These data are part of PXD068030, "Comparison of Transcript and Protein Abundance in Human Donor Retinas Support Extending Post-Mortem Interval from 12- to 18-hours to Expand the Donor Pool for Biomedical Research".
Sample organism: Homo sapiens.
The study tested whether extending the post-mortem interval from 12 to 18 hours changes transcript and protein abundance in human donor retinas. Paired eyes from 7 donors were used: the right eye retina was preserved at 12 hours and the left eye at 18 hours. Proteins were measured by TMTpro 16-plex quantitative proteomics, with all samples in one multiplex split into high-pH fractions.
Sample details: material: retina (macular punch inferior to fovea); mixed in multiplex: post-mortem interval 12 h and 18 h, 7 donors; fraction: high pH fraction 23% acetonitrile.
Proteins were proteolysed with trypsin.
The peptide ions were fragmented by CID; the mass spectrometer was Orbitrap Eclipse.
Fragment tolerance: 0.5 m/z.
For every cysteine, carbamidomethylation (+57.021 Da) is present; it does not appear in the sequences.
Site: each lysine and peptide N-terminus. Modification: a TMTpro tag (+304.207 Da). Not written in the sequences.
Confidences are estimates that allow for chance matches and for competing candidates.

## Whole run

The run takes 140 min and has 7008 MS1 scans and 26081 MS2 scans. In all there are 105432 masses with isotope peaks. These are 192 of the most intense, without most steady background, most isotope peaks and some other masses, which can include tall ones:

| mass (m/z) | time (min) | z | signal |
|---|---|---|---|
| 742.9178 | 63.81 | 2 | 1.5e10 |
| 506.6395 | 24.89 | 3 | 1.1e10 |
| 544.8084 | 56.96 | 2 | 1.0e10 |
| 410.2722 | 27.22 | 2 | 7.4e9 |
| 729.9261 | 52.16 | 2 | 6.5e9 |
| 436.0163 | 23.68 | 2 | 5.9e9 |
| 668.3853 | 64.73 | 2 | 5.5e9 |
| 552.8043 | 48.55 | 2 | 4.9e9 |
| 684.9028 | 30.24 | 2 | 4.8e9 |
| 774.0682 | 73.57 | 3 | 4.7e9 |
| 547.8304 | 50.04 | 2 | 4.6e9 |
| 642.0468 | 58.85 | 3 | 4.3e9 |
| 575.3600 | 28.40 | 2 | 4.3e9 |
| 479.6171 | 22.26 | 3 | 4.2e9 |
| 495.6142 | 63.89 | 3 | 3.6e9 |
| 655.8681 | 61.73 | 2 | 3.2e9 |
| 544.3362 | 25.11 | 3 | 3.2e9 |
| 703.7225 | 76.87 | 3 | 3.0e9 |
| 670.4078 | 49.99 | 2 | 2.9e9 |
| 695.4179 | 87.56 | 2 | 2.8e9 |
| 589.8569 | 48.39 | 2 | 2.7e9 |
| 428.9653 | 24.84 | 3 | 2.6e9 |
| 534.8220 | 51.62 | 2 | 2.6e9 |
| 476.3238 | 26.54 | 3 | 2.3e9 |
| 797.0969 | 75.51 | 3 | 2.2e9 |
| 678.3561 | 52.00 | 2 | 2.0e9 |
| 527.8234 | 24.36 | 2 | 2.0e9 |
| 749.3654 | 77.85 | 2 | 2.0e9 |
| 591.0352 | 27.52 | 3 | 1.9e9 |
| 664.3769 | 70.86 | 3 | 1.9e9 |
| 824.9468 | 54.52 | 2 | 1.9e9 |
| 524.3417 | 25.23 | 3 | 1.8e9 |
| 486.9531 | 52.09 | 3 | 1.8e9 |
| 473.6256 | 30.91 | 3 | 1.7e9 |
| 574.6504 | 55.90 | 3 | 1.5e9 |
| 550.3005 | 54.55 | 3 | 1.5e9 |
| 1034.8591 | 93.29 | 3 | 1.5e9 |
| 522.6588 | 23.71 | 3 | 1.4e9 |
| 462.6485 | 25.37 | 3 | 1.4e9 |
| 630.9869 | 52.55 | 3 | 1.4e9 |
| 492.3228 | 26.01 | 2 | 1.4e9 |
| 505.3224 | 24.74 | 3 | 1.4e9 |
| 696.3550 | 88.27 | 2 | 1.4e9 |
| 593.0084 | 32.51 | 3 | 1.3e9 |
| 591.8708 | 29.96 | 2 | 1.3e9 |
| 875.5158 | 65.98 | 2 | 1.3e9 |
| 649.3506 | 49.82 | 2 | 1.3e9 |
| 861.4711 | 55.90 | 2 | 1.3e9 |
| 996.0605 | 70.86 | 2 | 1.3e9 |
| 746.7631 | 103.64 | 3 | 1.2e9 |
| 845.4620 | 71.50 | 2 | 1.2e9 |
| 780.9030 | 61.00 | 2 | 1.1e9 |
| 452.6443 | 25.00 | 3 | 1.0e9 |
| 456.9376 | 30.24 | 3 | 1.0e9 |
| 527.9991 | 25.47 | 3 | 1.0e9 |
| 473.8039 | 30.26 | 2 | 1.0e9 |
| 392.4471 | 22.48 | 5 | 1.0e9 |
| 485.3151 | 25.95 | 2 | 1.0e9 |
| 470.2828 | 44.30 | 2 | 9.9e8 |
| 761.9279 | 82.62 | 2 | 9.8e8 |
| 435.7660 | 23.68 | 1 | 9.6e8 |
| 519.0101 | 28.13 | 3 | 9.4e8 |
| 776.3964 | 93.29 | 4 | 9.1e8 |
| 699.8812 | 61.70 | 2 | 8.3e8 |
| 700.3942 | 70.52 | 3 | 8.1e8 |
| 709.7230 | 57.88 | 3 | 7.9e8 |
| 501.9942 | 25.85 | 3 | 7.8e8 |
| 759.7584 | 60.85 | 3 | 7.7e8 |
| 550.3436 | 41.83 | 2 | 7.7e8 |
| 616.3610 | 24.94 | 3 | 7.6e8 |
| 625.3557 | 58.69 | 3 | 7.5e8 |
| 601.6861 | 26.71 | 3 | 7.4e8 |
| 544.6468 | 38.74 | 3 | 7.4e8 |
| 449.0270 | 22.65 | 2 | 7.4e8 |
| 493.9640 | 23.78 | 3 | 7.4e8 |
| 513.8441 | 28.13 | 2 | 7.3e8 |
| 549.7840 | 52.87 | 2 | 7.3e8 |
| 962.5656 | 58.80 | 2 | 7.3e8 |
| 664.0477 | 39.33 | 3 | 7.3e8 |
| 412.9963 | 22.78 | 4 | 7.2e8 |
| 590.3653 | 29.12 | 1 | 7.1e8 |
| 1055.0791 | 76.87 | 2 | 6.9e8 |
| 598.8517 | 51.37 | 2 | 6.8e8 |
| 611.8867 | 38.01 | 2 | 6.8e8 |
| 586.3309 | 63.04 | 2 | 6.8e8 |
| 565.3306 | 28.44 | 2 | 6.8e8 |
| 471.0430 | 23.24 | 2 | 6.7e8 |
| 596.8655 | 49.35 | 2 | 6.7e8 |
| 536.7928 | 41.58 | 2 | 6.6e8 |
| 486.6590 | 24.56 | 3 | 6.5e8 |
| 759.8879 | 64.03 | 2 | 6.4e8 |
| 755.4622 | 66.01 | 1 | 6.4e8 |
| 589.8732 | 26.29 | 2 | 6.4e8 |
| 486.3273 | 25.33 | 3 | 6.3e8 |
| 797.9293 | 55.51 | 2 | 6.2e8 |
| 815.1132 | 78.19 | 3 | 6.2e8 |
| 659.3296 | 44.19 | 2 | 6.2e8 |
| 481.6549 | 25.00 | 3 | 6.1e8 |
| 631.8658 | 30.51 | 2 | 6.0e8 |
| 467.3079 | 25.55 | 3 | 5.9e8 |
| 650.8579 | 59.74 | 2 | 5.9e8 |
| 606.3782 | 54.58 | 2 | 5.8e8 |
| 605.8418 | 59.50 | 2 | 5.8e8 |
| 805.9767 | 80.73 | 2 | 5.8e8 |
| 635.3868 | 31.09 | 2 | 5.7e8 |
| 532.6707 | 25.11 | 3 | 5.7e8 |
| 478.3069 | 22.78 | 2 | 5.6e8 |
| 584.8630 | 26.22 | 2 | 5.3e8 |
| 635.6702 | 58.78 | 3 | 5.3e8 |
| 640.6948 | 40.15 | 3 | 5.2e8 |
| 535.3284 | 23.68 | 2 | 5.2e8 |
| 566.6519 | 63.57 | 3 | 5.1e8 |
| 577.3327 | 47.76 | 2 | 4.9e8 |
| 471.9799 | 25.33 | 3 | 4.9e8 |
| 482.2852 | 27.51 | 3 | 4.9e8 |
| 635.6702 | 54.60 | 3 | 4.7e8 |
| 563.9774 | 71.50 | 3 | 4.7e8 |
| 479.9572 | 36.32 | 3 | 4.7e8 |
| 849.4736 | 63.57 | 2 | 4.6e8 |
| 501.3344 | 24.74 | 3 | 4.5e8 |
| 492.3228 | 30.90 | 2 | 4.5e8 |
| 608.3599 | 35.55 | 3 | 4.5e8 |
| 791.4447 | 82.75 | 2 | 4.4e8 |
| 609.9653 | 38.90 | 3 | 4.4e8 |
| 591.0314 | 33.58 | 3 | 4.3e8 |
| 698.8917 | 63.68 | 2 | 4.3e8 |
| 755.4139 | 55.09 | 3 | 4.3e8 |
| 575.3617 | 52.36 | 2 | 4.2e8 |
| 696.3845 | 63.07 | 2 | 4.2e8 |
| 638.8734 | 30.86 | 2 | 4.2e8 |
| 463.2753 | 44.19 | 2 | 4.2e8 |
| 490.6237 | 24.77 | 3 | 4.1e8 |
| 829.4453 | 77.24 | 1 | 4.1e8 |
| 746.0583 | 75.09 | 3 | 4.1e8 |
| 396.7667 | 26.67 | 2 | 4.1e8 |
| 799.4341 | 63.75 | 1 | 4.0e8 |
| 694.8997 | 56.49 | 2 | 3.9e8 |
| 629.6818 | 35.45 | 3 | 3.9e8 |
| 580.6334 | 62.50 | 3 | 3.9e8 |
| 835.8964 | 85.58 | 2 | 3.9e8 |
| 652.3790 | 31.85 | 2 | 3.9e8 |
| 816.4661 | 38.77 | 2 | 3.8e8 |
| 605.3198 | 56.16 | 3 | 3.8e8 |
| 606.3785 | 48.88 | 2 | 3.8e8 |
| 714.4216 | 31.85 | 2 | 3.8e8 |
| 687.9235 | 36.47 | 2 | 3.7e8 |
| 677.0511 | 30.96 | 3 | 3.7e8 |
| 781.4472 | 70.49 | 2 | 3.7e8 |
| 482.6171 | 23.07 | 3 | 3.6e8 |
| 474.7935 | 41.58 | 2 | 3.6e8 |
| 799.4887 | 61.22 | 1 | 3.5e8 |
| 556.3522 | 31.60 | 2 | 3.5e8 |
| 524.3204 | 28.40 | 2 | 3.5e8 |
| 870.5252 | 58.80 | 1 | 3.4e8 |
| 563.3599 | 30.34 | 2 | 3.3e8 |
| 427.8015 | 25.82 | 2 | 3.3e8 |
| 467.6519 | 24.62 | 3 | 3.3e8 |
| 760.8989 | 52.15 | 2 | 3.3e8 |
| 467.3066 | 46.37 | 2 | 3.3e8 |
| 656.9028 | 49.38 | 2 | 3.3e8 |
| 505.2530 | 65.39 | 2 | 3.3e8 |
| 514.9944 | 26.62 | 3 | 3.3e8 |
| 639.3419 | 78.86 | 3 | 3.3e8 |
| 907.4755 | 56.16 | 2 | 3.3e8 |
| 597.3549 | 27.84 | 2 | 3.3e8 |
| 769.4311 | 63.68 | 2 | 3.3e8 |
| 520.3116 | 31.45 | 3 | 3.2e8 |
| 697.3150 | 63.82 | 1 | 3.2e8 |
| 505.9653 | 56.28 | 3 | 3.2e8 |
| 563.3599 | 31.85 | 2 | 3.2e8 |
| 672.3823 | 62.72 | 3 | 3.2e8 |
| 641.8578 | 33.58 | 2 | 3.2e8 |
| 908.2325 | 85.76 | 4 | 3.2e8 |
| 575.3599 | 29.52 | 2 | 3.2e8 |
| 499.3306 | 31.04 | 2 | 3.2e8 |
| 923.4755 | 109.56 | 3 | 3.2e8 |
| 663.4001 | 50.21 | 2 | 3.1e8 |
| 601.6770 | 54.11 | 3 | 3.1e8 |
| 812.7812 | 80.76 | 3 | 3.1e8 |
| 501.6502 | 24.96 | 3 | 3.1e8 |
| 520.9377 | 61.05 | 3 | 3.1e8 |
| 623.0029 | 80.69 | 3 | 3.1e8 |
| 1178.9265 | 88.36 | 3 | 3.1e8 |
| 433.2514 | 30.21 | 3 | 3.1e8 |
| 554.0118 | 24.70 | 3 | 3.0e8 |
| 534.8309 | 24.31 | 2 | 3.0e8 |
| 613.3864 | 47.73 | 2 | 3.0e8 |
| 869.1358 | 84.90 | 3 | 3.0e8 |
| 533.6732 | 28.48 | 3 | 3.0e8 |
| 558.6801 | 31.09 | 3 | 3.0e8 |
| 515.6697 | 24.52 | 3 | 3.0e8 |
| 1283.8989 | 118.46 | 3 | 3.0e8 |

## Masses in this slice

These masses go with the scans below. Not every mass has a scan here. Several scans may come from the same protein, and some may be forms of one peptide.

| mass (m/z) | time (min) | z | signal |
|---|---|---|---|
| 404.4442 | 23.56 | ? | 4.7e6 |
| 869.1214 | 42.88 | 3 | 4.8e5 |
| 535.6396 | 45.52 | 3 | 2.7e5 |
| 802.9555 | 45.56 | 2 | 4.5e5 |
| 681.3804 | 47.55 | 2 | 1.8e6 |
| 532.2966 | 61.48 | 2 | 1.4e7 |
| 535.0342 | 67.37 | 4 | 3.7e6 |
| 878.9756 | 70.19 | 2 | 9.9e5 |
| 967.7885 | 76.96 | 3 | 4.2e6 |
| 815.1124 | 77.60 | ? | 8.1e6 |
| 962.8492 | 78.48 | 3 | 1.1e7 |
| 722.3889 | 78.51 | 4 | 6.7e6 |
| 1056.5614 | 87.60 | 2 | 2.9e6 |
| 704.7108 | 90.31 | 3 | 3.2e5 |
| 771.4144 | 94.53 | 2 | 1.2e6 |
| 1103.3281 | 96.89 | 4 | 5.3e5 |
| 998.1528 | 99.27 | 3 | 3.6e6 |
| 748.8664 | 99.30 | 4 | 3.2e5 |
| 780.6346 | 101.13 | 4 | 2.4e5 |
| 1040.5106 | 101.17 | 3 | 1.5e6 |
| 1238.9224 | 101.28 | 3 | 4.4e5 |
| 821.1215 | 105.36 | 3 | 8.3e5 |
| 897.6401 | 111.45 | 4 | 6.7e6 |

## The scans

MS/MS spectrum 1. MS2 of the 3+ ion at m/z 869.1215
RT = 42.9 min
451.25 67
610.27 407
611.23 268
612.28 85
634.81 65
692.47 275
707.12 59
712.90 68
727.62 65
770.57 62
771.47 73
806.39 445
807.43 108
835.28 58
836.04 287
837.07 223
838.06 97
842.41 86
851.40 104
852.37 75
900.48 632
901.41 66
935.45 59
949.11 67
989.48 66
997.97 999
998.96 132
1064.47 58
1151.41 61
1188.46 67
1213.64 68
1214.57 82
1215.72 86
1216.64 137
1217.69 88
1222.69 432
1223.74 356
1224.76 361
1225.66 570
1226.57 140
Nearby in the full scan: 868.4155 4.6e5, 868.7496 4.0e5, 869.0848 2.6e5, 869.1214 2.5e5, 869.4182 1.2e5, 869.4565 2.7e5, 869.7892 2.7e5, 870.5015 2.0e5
Proposed sequence: LKECEDASEEPEEK [firm, 99%]
Assigned peaks:
m/z 451.25: y1
m/z 634.81: b5²⁺
m/z 692.47: b6²⁺ or y3-NH3
m/z 771.47: b8²⁺
m/z 806.39: y4
m/z 807.43: y4+i
m/z 836.04: b9²⁺
m/z 900.48: b10²⁺
m/z 935.45: y5
m/z 949.11: b11²⁺
m/z 1064.47: y6
m/z 1151.41: y7
m/z 1222.69: y8
m/z 1223.74: y8+i

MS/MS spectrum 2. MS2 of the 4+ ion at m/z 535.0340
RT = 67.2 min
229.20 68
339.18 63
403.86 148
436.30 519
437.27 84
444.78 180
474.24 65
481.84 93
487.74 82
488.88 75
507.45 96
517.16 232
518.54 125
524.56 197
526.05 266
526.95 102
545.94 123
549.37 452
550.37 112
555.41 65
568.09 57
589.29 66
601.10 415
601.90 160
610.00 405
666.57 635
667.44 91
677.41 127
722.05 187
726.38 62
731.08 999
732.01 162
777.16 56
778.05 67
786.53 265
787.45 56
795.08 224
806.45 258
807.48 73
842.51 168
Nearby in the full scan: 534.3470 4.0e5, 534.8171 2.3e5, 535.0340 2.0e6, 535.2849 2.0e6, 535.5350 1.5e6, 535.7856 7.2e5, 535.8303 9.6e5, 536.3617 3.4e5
Proposed sequence: MIQELQNHIHDEGLR [firm, 99%]
Assigned peaks:
m/z 436.30: b1
m/z 437.27: b1+i
m/z 444.78: y11³⁺
m/z 474.24: y4
m/z 487.74: y12³⁺
m/z 517.16: b10³⁺
m/z 545.94: y9²⁺
m/z 549.37: b2
m/z 550.37: b2+i
m/z 555.41: b11³⁺
m/z 568.09: y14³⁺
m/z 589.29: y5
m/z 610.00: y10²⁺
m/z 666.57: y11²⁺
m/z 677.41: b3
m/z 722.05: y12-H2O²⁺
m/z 726.38: y6
m/z 731.08: y12²⁺
m/z 795.08: y13²⁺
m/z 806.45: b4
m/z 807.48: b4+i
m/z 842.51: y14-H2O²⁺

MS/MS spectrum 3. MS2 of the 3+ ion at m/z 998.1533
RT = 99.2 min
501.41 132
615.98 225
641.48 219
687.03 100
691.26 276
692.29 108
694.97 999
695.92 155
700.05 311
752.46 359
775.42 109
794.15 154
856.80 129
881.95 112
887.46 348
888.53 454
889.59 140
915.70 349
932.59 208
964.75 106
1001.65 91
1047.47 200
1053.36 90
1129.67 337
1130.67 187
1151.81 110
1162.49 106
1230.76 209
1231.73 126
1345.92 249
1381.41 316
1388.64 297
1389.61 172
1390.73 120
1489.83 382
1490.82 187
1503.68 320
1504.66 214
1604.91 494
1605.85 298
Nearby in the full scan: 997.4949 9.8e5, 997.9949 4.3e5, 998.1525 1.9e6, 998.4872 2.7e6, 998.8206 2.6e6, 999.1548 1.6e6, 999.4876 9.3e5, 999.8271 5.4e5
Proposed sequence: ILDELLQTCVDPEDCPVCEVAGR [firm, 99%]
Assigned peaks:
m/z 501.41: b6²⁺
m/z 615.98: b8²⁺
m/z 691.26: y6
m/z 692.29: y6+i
m/z 694.97: y12²⁺
m/z 752.46: y13²⁺
m/z 775.42: b4
m/z 794.15: b11-H2O²⁺
m/z 881.95: y15²⁺
m/z 887.46: y8
m/z 888.53: b5
m/z 889.59: b5+i
m/z 915.70: b13²⁺
m/z 932.59: y16²⁺
m/z 964.75: b14-H2O²⁺
m/z 1001.65: b6
m/z 1047.47: y9
m/z 1053.36: y18²⁺ or b15²⁺
m/z 1129.67: b7
m/z 1130.67: b7+i
m/z 1151.81: b17²⁺
m/z 1162.49: y10
m/z 1230.76: b8
m/z 1345.92: b20²⁺
m/z 1381.41: b21²⁺
m/z 1388.64: y12
m/z 1389.61: y12+i
m/z 1489.83: b10
m/z 1490.82: b10+i
m/z 1503.68: y13
m/z 1504.66: y13+i
m/z 1604.91: b11
m/z 1605.85: b11+i

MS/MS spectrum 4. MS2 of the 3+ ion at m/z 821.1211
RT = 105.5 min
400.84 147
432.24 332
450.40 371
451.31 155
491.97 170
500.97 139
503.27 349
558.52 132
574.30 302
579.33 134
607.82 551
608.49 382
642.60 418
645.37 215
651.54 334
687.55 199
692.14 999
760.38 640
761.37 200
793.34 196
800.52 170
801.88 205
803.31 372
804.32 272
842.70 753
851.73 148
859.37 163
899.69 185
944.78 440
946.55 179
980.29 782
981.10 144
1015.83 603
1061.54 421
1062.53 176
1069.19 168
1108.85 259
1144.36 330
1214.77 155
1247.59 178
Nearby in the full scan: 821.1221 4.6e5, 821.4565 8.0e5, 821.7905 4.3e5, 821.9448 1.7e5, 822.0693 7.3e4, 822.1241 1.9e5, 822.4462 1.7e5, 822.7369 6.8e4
Proposed sequence: AVVILVTDVSVDSVDAAADAAR [firm, 99%]
Assigned peaks:
m/z 400.84: b5²⁺
m/z 432.24: y4
m/z 500.97: b7²⁺
m/z 503.27: y5
m/z 558.52: b8²⁺
m/z 574.30: y6
m/z 645.37: y7
m/z 687.55: b4
m/z 692.14: b11-H2O²⁺
m/z 760.38: y8
m/z 761.37: y8+i
m/z 800.52: b5
m/z 801.88: b13²⁺
m/z 842.70: b14-H2O²⁺
m/z 851.73: b14²⁺
m/z 859.37: y9
m/z 899.69: b6
m/z 944.78: b16²⁺ or y19²⁺
m/z 946.55: y10
m/z 980.29: b17²⁺
m/z 1015.83: b18²⁺
m/z 1061.54: y11
m/z 1062.53: y11+i
m/z 1108.85: b20²⁺
m/z 1144.36: b21²⁺
m/z 1214.77: b9
m/z 1247.59: y13

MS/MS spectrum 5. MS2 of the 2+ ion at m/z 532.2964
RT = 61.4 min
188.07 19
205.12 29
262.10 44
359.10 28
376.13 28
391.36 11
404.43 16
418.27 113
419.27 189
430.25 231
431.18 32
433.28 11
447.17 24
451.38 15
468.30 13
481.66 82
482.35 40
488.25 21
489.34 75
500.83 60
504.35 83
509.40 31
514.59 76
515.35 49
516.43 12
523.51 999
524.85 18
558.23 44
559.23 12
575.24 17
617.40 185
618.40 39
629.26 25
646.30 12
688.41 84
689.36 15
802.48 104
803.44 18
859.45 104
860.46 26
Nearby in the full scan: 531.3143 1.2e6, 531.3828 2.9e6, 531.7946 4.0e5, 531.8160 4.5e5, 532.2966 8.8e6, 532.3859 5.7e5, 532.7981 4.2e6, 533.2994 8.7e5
Proposed sequence: LAQANGW [firm, 99%]
Assigned peaks:
m/z 205.12: y1
m/z 262.10: y2
m/z 359.10: y3-NH3
m/z 376.13: y3
m/z 418.27: b1
m/z 430.25: y4-NH3
m/z 431.18: y4-NH3+i
m/z 447.17: y4
m/z 489.34: b2
m/z 523.51: p-H2O²⁺
m/z 558.23: y5-NH3
m/z 559.23: y5-NH3+i
m/z 617.40: b3
m/z 618.40: b3+i
m/z 629.26: y6-NH3
m/z 688.41: b4
m/z 689.36: b4+i
m/z 802.48: b5
m/z 803.44: b5+i
m/z 859.45: b6
m/z 860.46: b6+i

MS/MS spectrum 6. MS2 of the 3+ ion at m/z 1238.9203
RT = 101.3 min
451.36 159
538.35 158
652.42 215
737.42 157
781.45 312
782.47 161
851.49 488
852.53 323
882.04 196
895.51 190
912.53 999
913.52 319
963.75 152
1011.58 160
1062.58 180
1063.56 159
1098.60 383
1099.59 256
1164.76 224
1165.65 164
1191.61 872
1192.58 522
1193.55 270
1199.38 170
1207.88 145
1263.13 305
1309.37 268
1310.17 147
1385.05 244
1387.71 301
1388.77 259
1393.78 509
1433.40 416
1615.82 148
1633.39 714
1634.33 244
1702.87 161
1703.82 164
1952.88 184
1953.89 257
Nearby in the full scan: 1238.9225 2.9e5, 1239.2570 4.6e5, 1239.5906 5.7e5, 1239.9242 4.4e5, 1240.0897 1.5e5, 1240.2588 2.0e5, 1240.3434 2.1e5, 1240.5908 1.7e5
Proposed sequence: GM(+15.99)LDNPNEPVSDLSYFDCIESVMENSK [firm, 99%]
Assigned peaks:
m/z 451.36: y1
m/z 538.35: y2
m/z 652.42: y3
m/z 737.42: b4
m/z 781.45: y4
m/z 782.47: y4+i
m/z 851.49: b5
m/z 852.53: b5+i
m/z 882.04: y12²⁺
m/z 895.51: b14²⁺ or y5-NH3
m/z 912.53: y5
m/z 913.52: y5+i
m/z 963.75: y13²⁺
m/z 1011.58: y6
m/z 1062.58: b7
m/z 1098.60: y7
m/z 1099.59: y7+i
m/z 1164.76: y17²⁺
m/z 1191.61: b8
m/z 1192.58: b8+i
m/z 1309.37: b20²⁺
m/z 1387.71: b10
m/z 1388.77: b10+i
m/z 1615.82: y11
m/z 1702.87: b13
m/z 1703.82: b13+i
m/z 1952.88: b15
m/z 1953.89: b15+i

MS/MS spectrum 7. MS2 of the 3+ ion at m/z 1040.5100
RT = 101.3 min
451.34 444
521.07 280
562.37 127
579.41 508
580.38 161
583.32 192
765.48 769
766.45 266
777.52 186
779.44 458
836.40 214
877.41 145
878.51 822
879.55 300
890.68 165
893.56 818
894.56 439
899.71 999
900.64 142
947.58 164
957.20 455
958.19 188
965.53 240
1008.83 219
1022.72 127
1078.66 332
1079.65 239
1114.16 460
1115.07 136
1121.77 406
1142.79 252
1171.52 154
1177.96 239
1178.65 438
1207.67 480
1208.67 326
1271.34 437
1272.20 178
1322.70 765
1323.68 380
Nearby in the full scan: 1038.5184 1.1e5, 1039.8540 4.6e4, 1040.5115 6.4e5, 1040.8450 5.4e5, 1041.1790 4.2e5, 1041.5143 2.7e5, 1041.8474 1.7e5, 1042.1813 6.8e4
Proposed sequence: DYPVVSIEDPFDQ(+0.98)DDWGAWQK [good, 90%]
Assigned peaks:
m/z 451.34: y1
m/z 562.37: y2-NH3
m/z 579.41: y2
m/z 580.38: y2+i
m/z 583.32: b2
m/z 765.48: y3
m/z 766.45: y3+i
m/z 777.52: y10²⁺
m/z 779.44: b4
m/z 836.40: y4
m/z 878.51: b5
m/z 879.55: b5+i
m/z 893.56: y5
m/z 894.56: y5+i
m/z 899.71: y12²⁺
m/z 947.58: b6-H2O
m/z 957.20: y13²⁺
m/z 965.53: b6
m/z 1078.66: b7
m/z 1079.65: y6
m/z 1114.16: b16²⁺
m/z 1121.77: y16²⁺
m/z 1142.79: b17²⁺
m/z 1171.52: y17²⁺
m/z 1177.96: b18²⁺
m/z 1207.67: b8
m/z 1208.67: b8+i
m/z 1271.34: b19²⁺
m/z 1322.70: b9
m/z 1323.68: b9+i

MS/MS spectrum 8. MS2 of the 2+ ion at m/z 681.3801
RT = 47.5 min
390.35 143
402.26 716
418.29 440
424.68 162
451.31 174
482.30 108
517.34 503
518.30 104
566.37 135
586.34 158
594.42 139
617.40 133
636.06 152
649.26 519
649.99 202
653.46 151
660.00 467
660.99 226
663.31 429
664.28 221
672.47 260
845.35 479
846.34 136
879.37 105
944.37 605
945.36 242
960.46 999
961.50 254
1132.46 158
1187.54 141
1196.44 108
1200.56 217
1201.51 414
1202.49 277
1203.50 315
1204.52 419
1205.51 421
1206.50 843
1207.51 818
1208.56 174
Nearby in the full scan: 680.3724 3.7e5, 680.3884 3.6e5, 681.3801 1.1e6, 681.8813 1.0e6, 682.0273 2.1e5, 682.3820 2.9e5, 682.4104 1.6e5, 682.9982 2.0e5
Proposed sequence: LVCPADNLR [good, 95%]
Assigned peaks:
m/z 390.35: a1
m/z 402.26: y3
m/z 418.29: b1
m/z 517.34: b2 or y4
m/z 649.26: a3
m/z 672.47: p-H2O²⁺
m/z 845.35: y7
m/z 846.34: y7+i
m/z 944.37: y8
m/z 945.36: y8+i
m/z 960.46: b6
m/z 961.50: b6+i
m/z 1187.54: b8

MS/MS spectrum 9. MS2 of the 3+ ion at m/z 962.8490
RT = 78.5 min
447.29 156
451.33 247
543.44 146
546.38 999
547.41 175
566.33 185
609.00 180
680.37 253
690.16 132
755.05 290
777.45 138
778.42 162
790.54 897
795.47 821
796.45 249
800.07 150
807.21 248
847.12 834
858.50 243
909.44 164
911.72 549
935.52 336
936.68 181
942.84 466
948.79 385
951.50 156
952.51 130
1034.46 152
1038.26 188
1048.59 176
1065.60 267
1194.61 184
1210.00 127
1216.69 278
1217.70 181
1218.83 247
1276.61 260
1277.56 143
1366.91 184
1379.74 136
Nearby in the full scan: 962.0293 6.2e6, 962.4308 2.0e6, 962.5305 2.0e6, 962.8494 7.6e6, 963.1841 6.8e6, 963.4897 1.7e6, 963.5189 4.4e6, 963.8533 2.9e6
Proposed sequence: AAVPSGASTGIYEALELR(+0.98)DNDK [good, 90%]
Assigned peaks:
m/z 447.29: b2
m/z 451.33: y1
m/z 546.38: b3
m/z 547.41: b3+i
m/z 566.33: y2
m/z 609.00: b11²⁺
m/z 680.37: y3
m/z 690.16: y9²⁺ or b12²⁺
m/z 755.05: b13²⁺
m/z 777.45: y4-H2O
m/z 778.42: y4-NH3
m/z 790.54: b14²⁺
m/z 795.47: y4
m/z 796.45: y4+i
m/z 847.12: b15²⁺
m/z 858.50: b7
m/z 911.72: b16²⁺
m/z 935.52: y5-NH3
m/z 936.68: y5-NH3+i
m/z 952.51: y5
m/z 1048.59: y6-NH3
m/z 1065.60: y6
m/z 1194.61: y7
m/z 1216.69: b11
m/z 1217.70: b11+i
m/z 1218.83: b21²⁺
m/z 1379.74: b12

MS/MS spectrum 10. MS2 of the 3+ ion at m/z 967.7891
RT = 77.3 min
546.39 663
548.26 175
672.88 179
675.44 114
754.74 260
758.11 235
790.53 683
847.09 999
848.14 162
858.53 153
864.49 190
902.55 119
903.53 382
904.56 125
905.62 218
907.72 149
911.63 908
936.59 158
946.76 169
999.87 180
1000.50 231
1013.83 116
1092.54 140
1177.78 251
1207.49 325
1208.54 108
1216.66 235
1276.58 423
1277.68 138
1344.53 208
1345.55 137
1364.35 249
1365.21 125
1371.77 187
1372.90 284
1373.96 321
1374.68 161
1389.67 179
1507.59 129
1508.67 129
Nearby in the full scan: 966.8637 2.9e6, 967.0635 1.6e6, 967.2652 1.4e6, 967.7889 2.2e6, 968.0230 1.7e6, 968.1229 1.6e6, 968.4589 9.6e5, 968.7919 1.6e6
Proposed sequence: ALWLDGTLGYYHDETAQDEEDR [good, 90%]
Assigned peaks:
m/z 548.26: y4
m/z 672.88: y11²⁺
m/z 675.44: b3
m/z 754.74: y12²⁺
m/z 864.49: y14²⁺
m/z 903.53: b5
m/z 904.56: b5+i
m/z 905.62: b13²⁺
m/z 999.87: y17²⁺
m/z 1092.54: y9
m/z 1177.78: b18²⁺
m/z 1207.49: y10
m/z 1208.54: y10+i
m/z 1344.53: y11
m/z 1345.55: y11+i
m/z 1364.35: b21²⁺
m/z 1507.59: y12
m/z 1508.67: y12+i

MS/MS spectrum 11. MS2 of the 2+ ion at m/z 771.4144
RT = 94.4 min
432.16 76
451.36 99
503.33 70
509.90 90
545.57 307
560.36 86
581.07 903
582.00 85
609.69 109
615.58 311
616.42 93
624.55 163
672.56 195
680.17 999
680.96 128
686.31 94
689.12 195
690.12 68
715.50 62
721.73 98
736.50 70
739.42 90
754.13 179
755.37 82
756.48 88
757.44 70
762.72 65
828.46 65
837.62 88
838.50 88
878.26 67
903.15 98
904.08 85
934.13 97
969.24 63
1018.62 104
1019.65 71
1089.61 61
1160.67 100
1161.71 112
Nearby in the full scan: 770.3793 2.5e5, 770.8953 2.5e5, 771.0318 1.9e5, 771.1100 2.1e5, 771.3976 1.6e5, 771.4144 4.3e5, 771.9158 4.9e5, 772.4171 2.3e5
Proposed sequence: VVIGMDVAASEF [good, 90%]
Assigned peaks:
m/z 503.33: b2
m/z 1018.62: b7
m/z 1019.65: b7+i
m/z 1089.61: b8
m/z 1160.67: b9

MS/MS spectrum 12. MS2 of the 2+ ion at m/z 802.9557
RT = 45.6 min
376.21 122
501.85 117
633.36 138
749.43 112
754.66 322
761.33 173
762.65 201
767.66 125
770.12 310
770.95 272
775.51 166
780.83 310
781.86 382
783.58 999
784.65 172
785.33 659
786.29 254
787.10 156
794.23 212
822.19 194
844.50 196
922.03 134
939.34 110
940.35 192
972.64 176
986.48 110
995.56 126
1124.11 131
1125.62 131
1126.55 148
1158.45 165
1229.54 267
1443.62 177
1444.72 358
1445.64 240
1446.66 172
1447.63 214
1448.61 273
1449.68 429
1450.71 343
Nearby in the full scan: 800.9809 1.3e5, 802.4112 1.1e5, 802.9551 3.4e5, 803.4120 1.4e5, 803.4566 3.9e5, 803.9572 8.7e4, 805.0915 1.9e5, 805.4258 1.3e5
Proposed sequence: AASVQNTVQNLR [good, 90%]
Assigned peaks:
m/z 376.21: b1
m/z 633.36: b4
m/z 761.33: b5
m/z 794.23: p-H2O²⁺
m/z 844.50: y7
m/z 972.64: y8
m/z 1158.45: y10
m/z 1229.54: y11

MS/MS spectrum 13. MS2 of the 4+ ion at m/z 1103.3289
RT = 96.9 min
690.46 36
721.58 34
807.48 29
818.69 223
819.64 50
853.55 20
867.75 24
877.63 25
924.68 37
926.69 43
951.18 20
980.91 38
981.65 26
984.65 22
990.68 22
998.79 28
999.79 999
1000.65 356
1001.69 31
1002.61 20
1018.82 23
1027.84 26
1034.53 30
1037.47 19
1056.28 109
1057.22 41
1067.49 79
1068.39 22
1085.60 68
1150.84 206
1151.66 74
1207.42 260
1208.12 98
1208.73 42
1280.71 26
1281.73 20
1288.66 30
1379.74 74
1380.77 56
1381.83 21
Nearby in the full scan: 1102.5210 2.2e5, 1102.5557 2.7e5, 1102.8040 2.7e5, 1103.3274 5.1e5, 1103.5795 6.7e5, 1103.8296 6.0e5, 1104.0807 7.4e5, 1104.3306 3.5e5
Proposed sequence: SNALYQDALVEEDVDSFVIPPPAPPPPPGSAQPGMAK [good, 90%]
Assigned peaks:
m/z 690.46: b4
m/z 807.48: y5
m/z 818.69: y14²⁺
m/z 853.55: b5
m/z 981.65: b6
m/z 999.79: y18²⁺
m/z 1056.28: y19²⁺
m/z 1150.84: b18²⁺ or y9
m/z 1207.42: b19²⁺
m/z 1280.71: b9
m/z 1281.73: b9+i
m/z 1379.74: b10
m/z 1380.77: b10+i

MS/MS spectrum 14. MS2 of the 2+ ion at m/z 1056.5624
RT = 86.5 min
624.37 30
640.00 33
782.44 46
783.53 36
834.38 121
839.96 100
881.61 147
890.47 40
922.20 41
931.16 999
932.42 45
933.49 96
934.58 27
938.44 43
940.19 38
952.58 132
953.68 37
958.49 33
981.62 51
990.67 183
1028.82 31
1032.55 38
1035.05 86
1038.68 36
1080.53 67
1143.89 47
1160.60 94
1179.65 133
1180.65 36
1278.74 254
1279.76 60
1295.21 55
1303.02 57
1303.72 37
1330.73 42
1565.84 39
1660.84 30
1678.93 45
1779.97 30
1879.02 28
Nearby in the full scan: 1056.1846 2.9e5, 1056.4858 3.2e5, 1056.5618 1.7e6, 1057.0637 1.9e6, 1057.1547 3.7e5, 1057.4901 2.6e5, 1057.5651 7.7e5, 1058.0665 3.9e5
Proposed sequence: FTASAGIQVVGDDLTVTN [firm, 99%]
Assigned peaks:
m/z 624.37: b3
m/z 782.44: b5
m/z 834.38: y8
m/z 933.49: y9
m/z 952.58: b7
m/z 953.68: b7+i
m/z 1032.55: y10
m/z 1080.53: b8
m/z 1160.60: y11
m/z 1179.65: b9
m/z 1180.65: b9+i
m/z 1278.74: b10
m/z 1279.76: b10+i
m/z 1330.73: y13
m/z 1565.84: b13
m/z 1678.93: b14
m/z 1779.97: b15
m/z 1879.02: b16

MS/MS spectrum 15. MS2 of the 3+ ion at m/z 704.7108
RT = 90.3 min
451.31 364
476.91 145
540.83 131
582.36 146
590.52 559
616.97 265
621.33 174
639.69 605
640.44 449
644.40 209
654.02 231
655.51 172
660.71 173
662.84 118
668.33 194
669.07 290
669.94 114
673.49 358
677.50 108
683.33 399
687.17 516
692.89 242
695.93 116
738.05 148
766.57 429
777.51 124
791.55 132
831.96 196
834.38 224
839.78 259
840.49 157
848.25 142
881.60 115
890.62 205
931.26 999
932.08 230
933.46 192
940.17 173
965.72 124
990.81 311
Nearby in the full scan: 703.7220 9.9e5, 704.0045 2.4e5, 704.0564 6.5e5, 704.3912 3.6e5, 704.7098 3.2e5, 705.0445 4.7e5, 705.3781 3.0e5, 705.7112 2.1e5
Proposed sequence: FTASAGIQVVGDDLTVTN [tentative, 60%] or something else [tentative, 40%]
Assigned peaks:
m/z 590.52: b9²⁺
m/z 639.69: b10²⁺
m/z 644.40: y6-H2O
m/z 668.33: b11²⁺
m/z 777.51: y7
m/z 834.38: y8
m/z 881.60: b15-H2O²⁺
m/z 890.62: b15²⁺
m/z 931.26: b16-H2O²⁺
m/z 933.46: y9
m/z 940.17: b16²⁺
m/z 990.81: b17²⁺

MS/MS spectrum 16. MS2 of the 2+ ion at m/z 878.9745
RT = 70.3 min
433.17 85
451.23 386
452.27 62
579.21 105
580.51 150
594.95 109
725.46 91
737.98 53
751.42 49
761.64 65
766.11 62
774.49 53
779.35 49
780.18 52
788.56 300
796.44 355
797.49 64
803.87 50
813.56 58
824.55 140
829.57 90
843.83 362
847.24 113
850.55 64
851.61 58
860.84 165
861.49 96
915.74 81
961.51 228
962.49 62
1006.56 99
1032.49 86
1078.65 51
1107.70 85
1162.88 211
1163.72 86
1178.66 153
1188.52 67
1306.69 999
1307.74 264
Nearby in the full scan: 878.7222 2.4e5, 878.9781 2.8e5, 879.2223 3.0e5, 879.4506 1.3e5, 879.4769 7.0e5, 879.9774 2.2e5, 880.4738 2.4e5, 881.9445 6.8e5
Proposed sequence: ASYVAPLTAQPATY [good, 90%]
Assigned peaks:
m/z 433.17: y4-H2O
m/z 451.23: y4
m/z 452.27: y4+i
m/z 579.21: y5
m/z 725.46: b4
m/z 751.42: y7
m/z 796.44: b5
m/z 797.49: b5+i
m/z 961.51: y9
m/z 962.49: y9+i
m/z 1006.56: b7
m/z 1032.49: y10
m/z 1107.70: b8
m/z 1178.66: b9
m/z 1306.69: b10
m/z 1307.74: b10+i

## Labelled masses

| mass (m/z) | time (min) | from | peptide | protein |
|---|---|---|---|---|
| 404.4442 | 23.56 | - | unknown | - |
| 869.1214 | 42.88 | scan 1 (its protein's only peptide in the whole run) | LKECEDASEEPEEK | SLC43A2 (rests on one peptide) |
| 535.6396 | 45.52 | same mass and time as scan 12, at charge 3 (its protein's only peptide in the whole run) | AASVQNTVQNLR | SENP7 (rests on one peptide) |
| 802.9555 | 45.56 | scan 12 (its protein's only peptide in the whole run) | AASVQNTVQNLR | SENP7 (rests on one peptide) |
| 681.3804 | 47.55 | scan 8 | LVCPADNLR | VWF |
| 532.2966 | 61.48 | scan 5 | LAQANGW | ENO1 |
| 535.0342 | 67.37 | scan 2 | MIQELQNHIHDEGLR | CUL2 |
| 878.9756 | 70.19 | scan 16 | ASYVAPLTAQPATY | RBM14 |
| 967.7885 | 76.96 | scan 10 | ALWLDGTLGYYHDETAQDEEDR | PLEKHB1 (or a close relative) |
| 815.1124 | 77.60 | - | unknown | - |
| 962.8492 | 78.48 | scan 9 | AAVPSGASTGIYEALELR(+0.98)DNDK | ENO1 |
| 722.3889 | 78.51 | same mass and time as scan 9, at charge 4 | AAVPSGASTGIYEALELR(+0.98)DNDK | ENO1 |
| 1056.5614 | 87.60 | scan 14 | FTASAGIQVVGDDLTVTN | ENO1 |
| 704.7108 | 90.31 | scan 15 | FTASAGIQVVGDDLTVTN (uncertain) | ENO1, if the peptide is right |
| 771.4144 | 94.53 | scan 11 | VVIGMDVAASEF | ENO1 (or a close relative) |
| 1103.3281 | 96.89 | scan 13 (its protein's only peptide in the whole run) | SNALYQDALVEEDVDSFVIPPPAPPPPPGSAQPGMAK | SHANK2 (rests on one peptide) |
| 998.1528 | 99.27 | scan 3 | ILDELLQTCVDPEDCPVCEVAGR | VWF |
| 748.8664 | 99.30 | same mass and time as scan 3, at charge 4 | ILDELLQTCVDPEDCPVCEVAGR | VWF |
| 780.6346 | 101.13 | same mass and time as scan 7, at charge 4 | DYPVVSIEDPFDQ(+0.98)DDWGAWQK | ENO1 |
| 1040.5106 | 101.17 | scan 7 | DYPVVSIEDPFDQ(+0.98)DDWGAWQK | ENO1 |
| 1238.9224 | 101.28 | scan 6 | GM(+15.99)LDNPNEPVSDLSYFDCIESVMENSK | TLN2 |
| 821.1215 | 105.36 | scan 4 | AVVILVTDVSVDSVDAAADAAR | VWF |
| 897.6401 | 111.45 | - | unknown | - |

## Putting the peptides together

- Scans 3, 4 and 8: 3 peptides of von Willebrand factor (VWF, P04275). These scans cover residues 774-782, 1182-1204 and 1795-1816 of its 2813 residues.
- Scans 5, 7, 9, 11 and 14: 5 peptides of Alpha-enolase (ENO1, P06733). These scans cover residues 33-54, 240-251, 286-324 and 359-365 of its 434 residues. 1 of the peptides could also come from a close relative. Scan 15 may belong here too.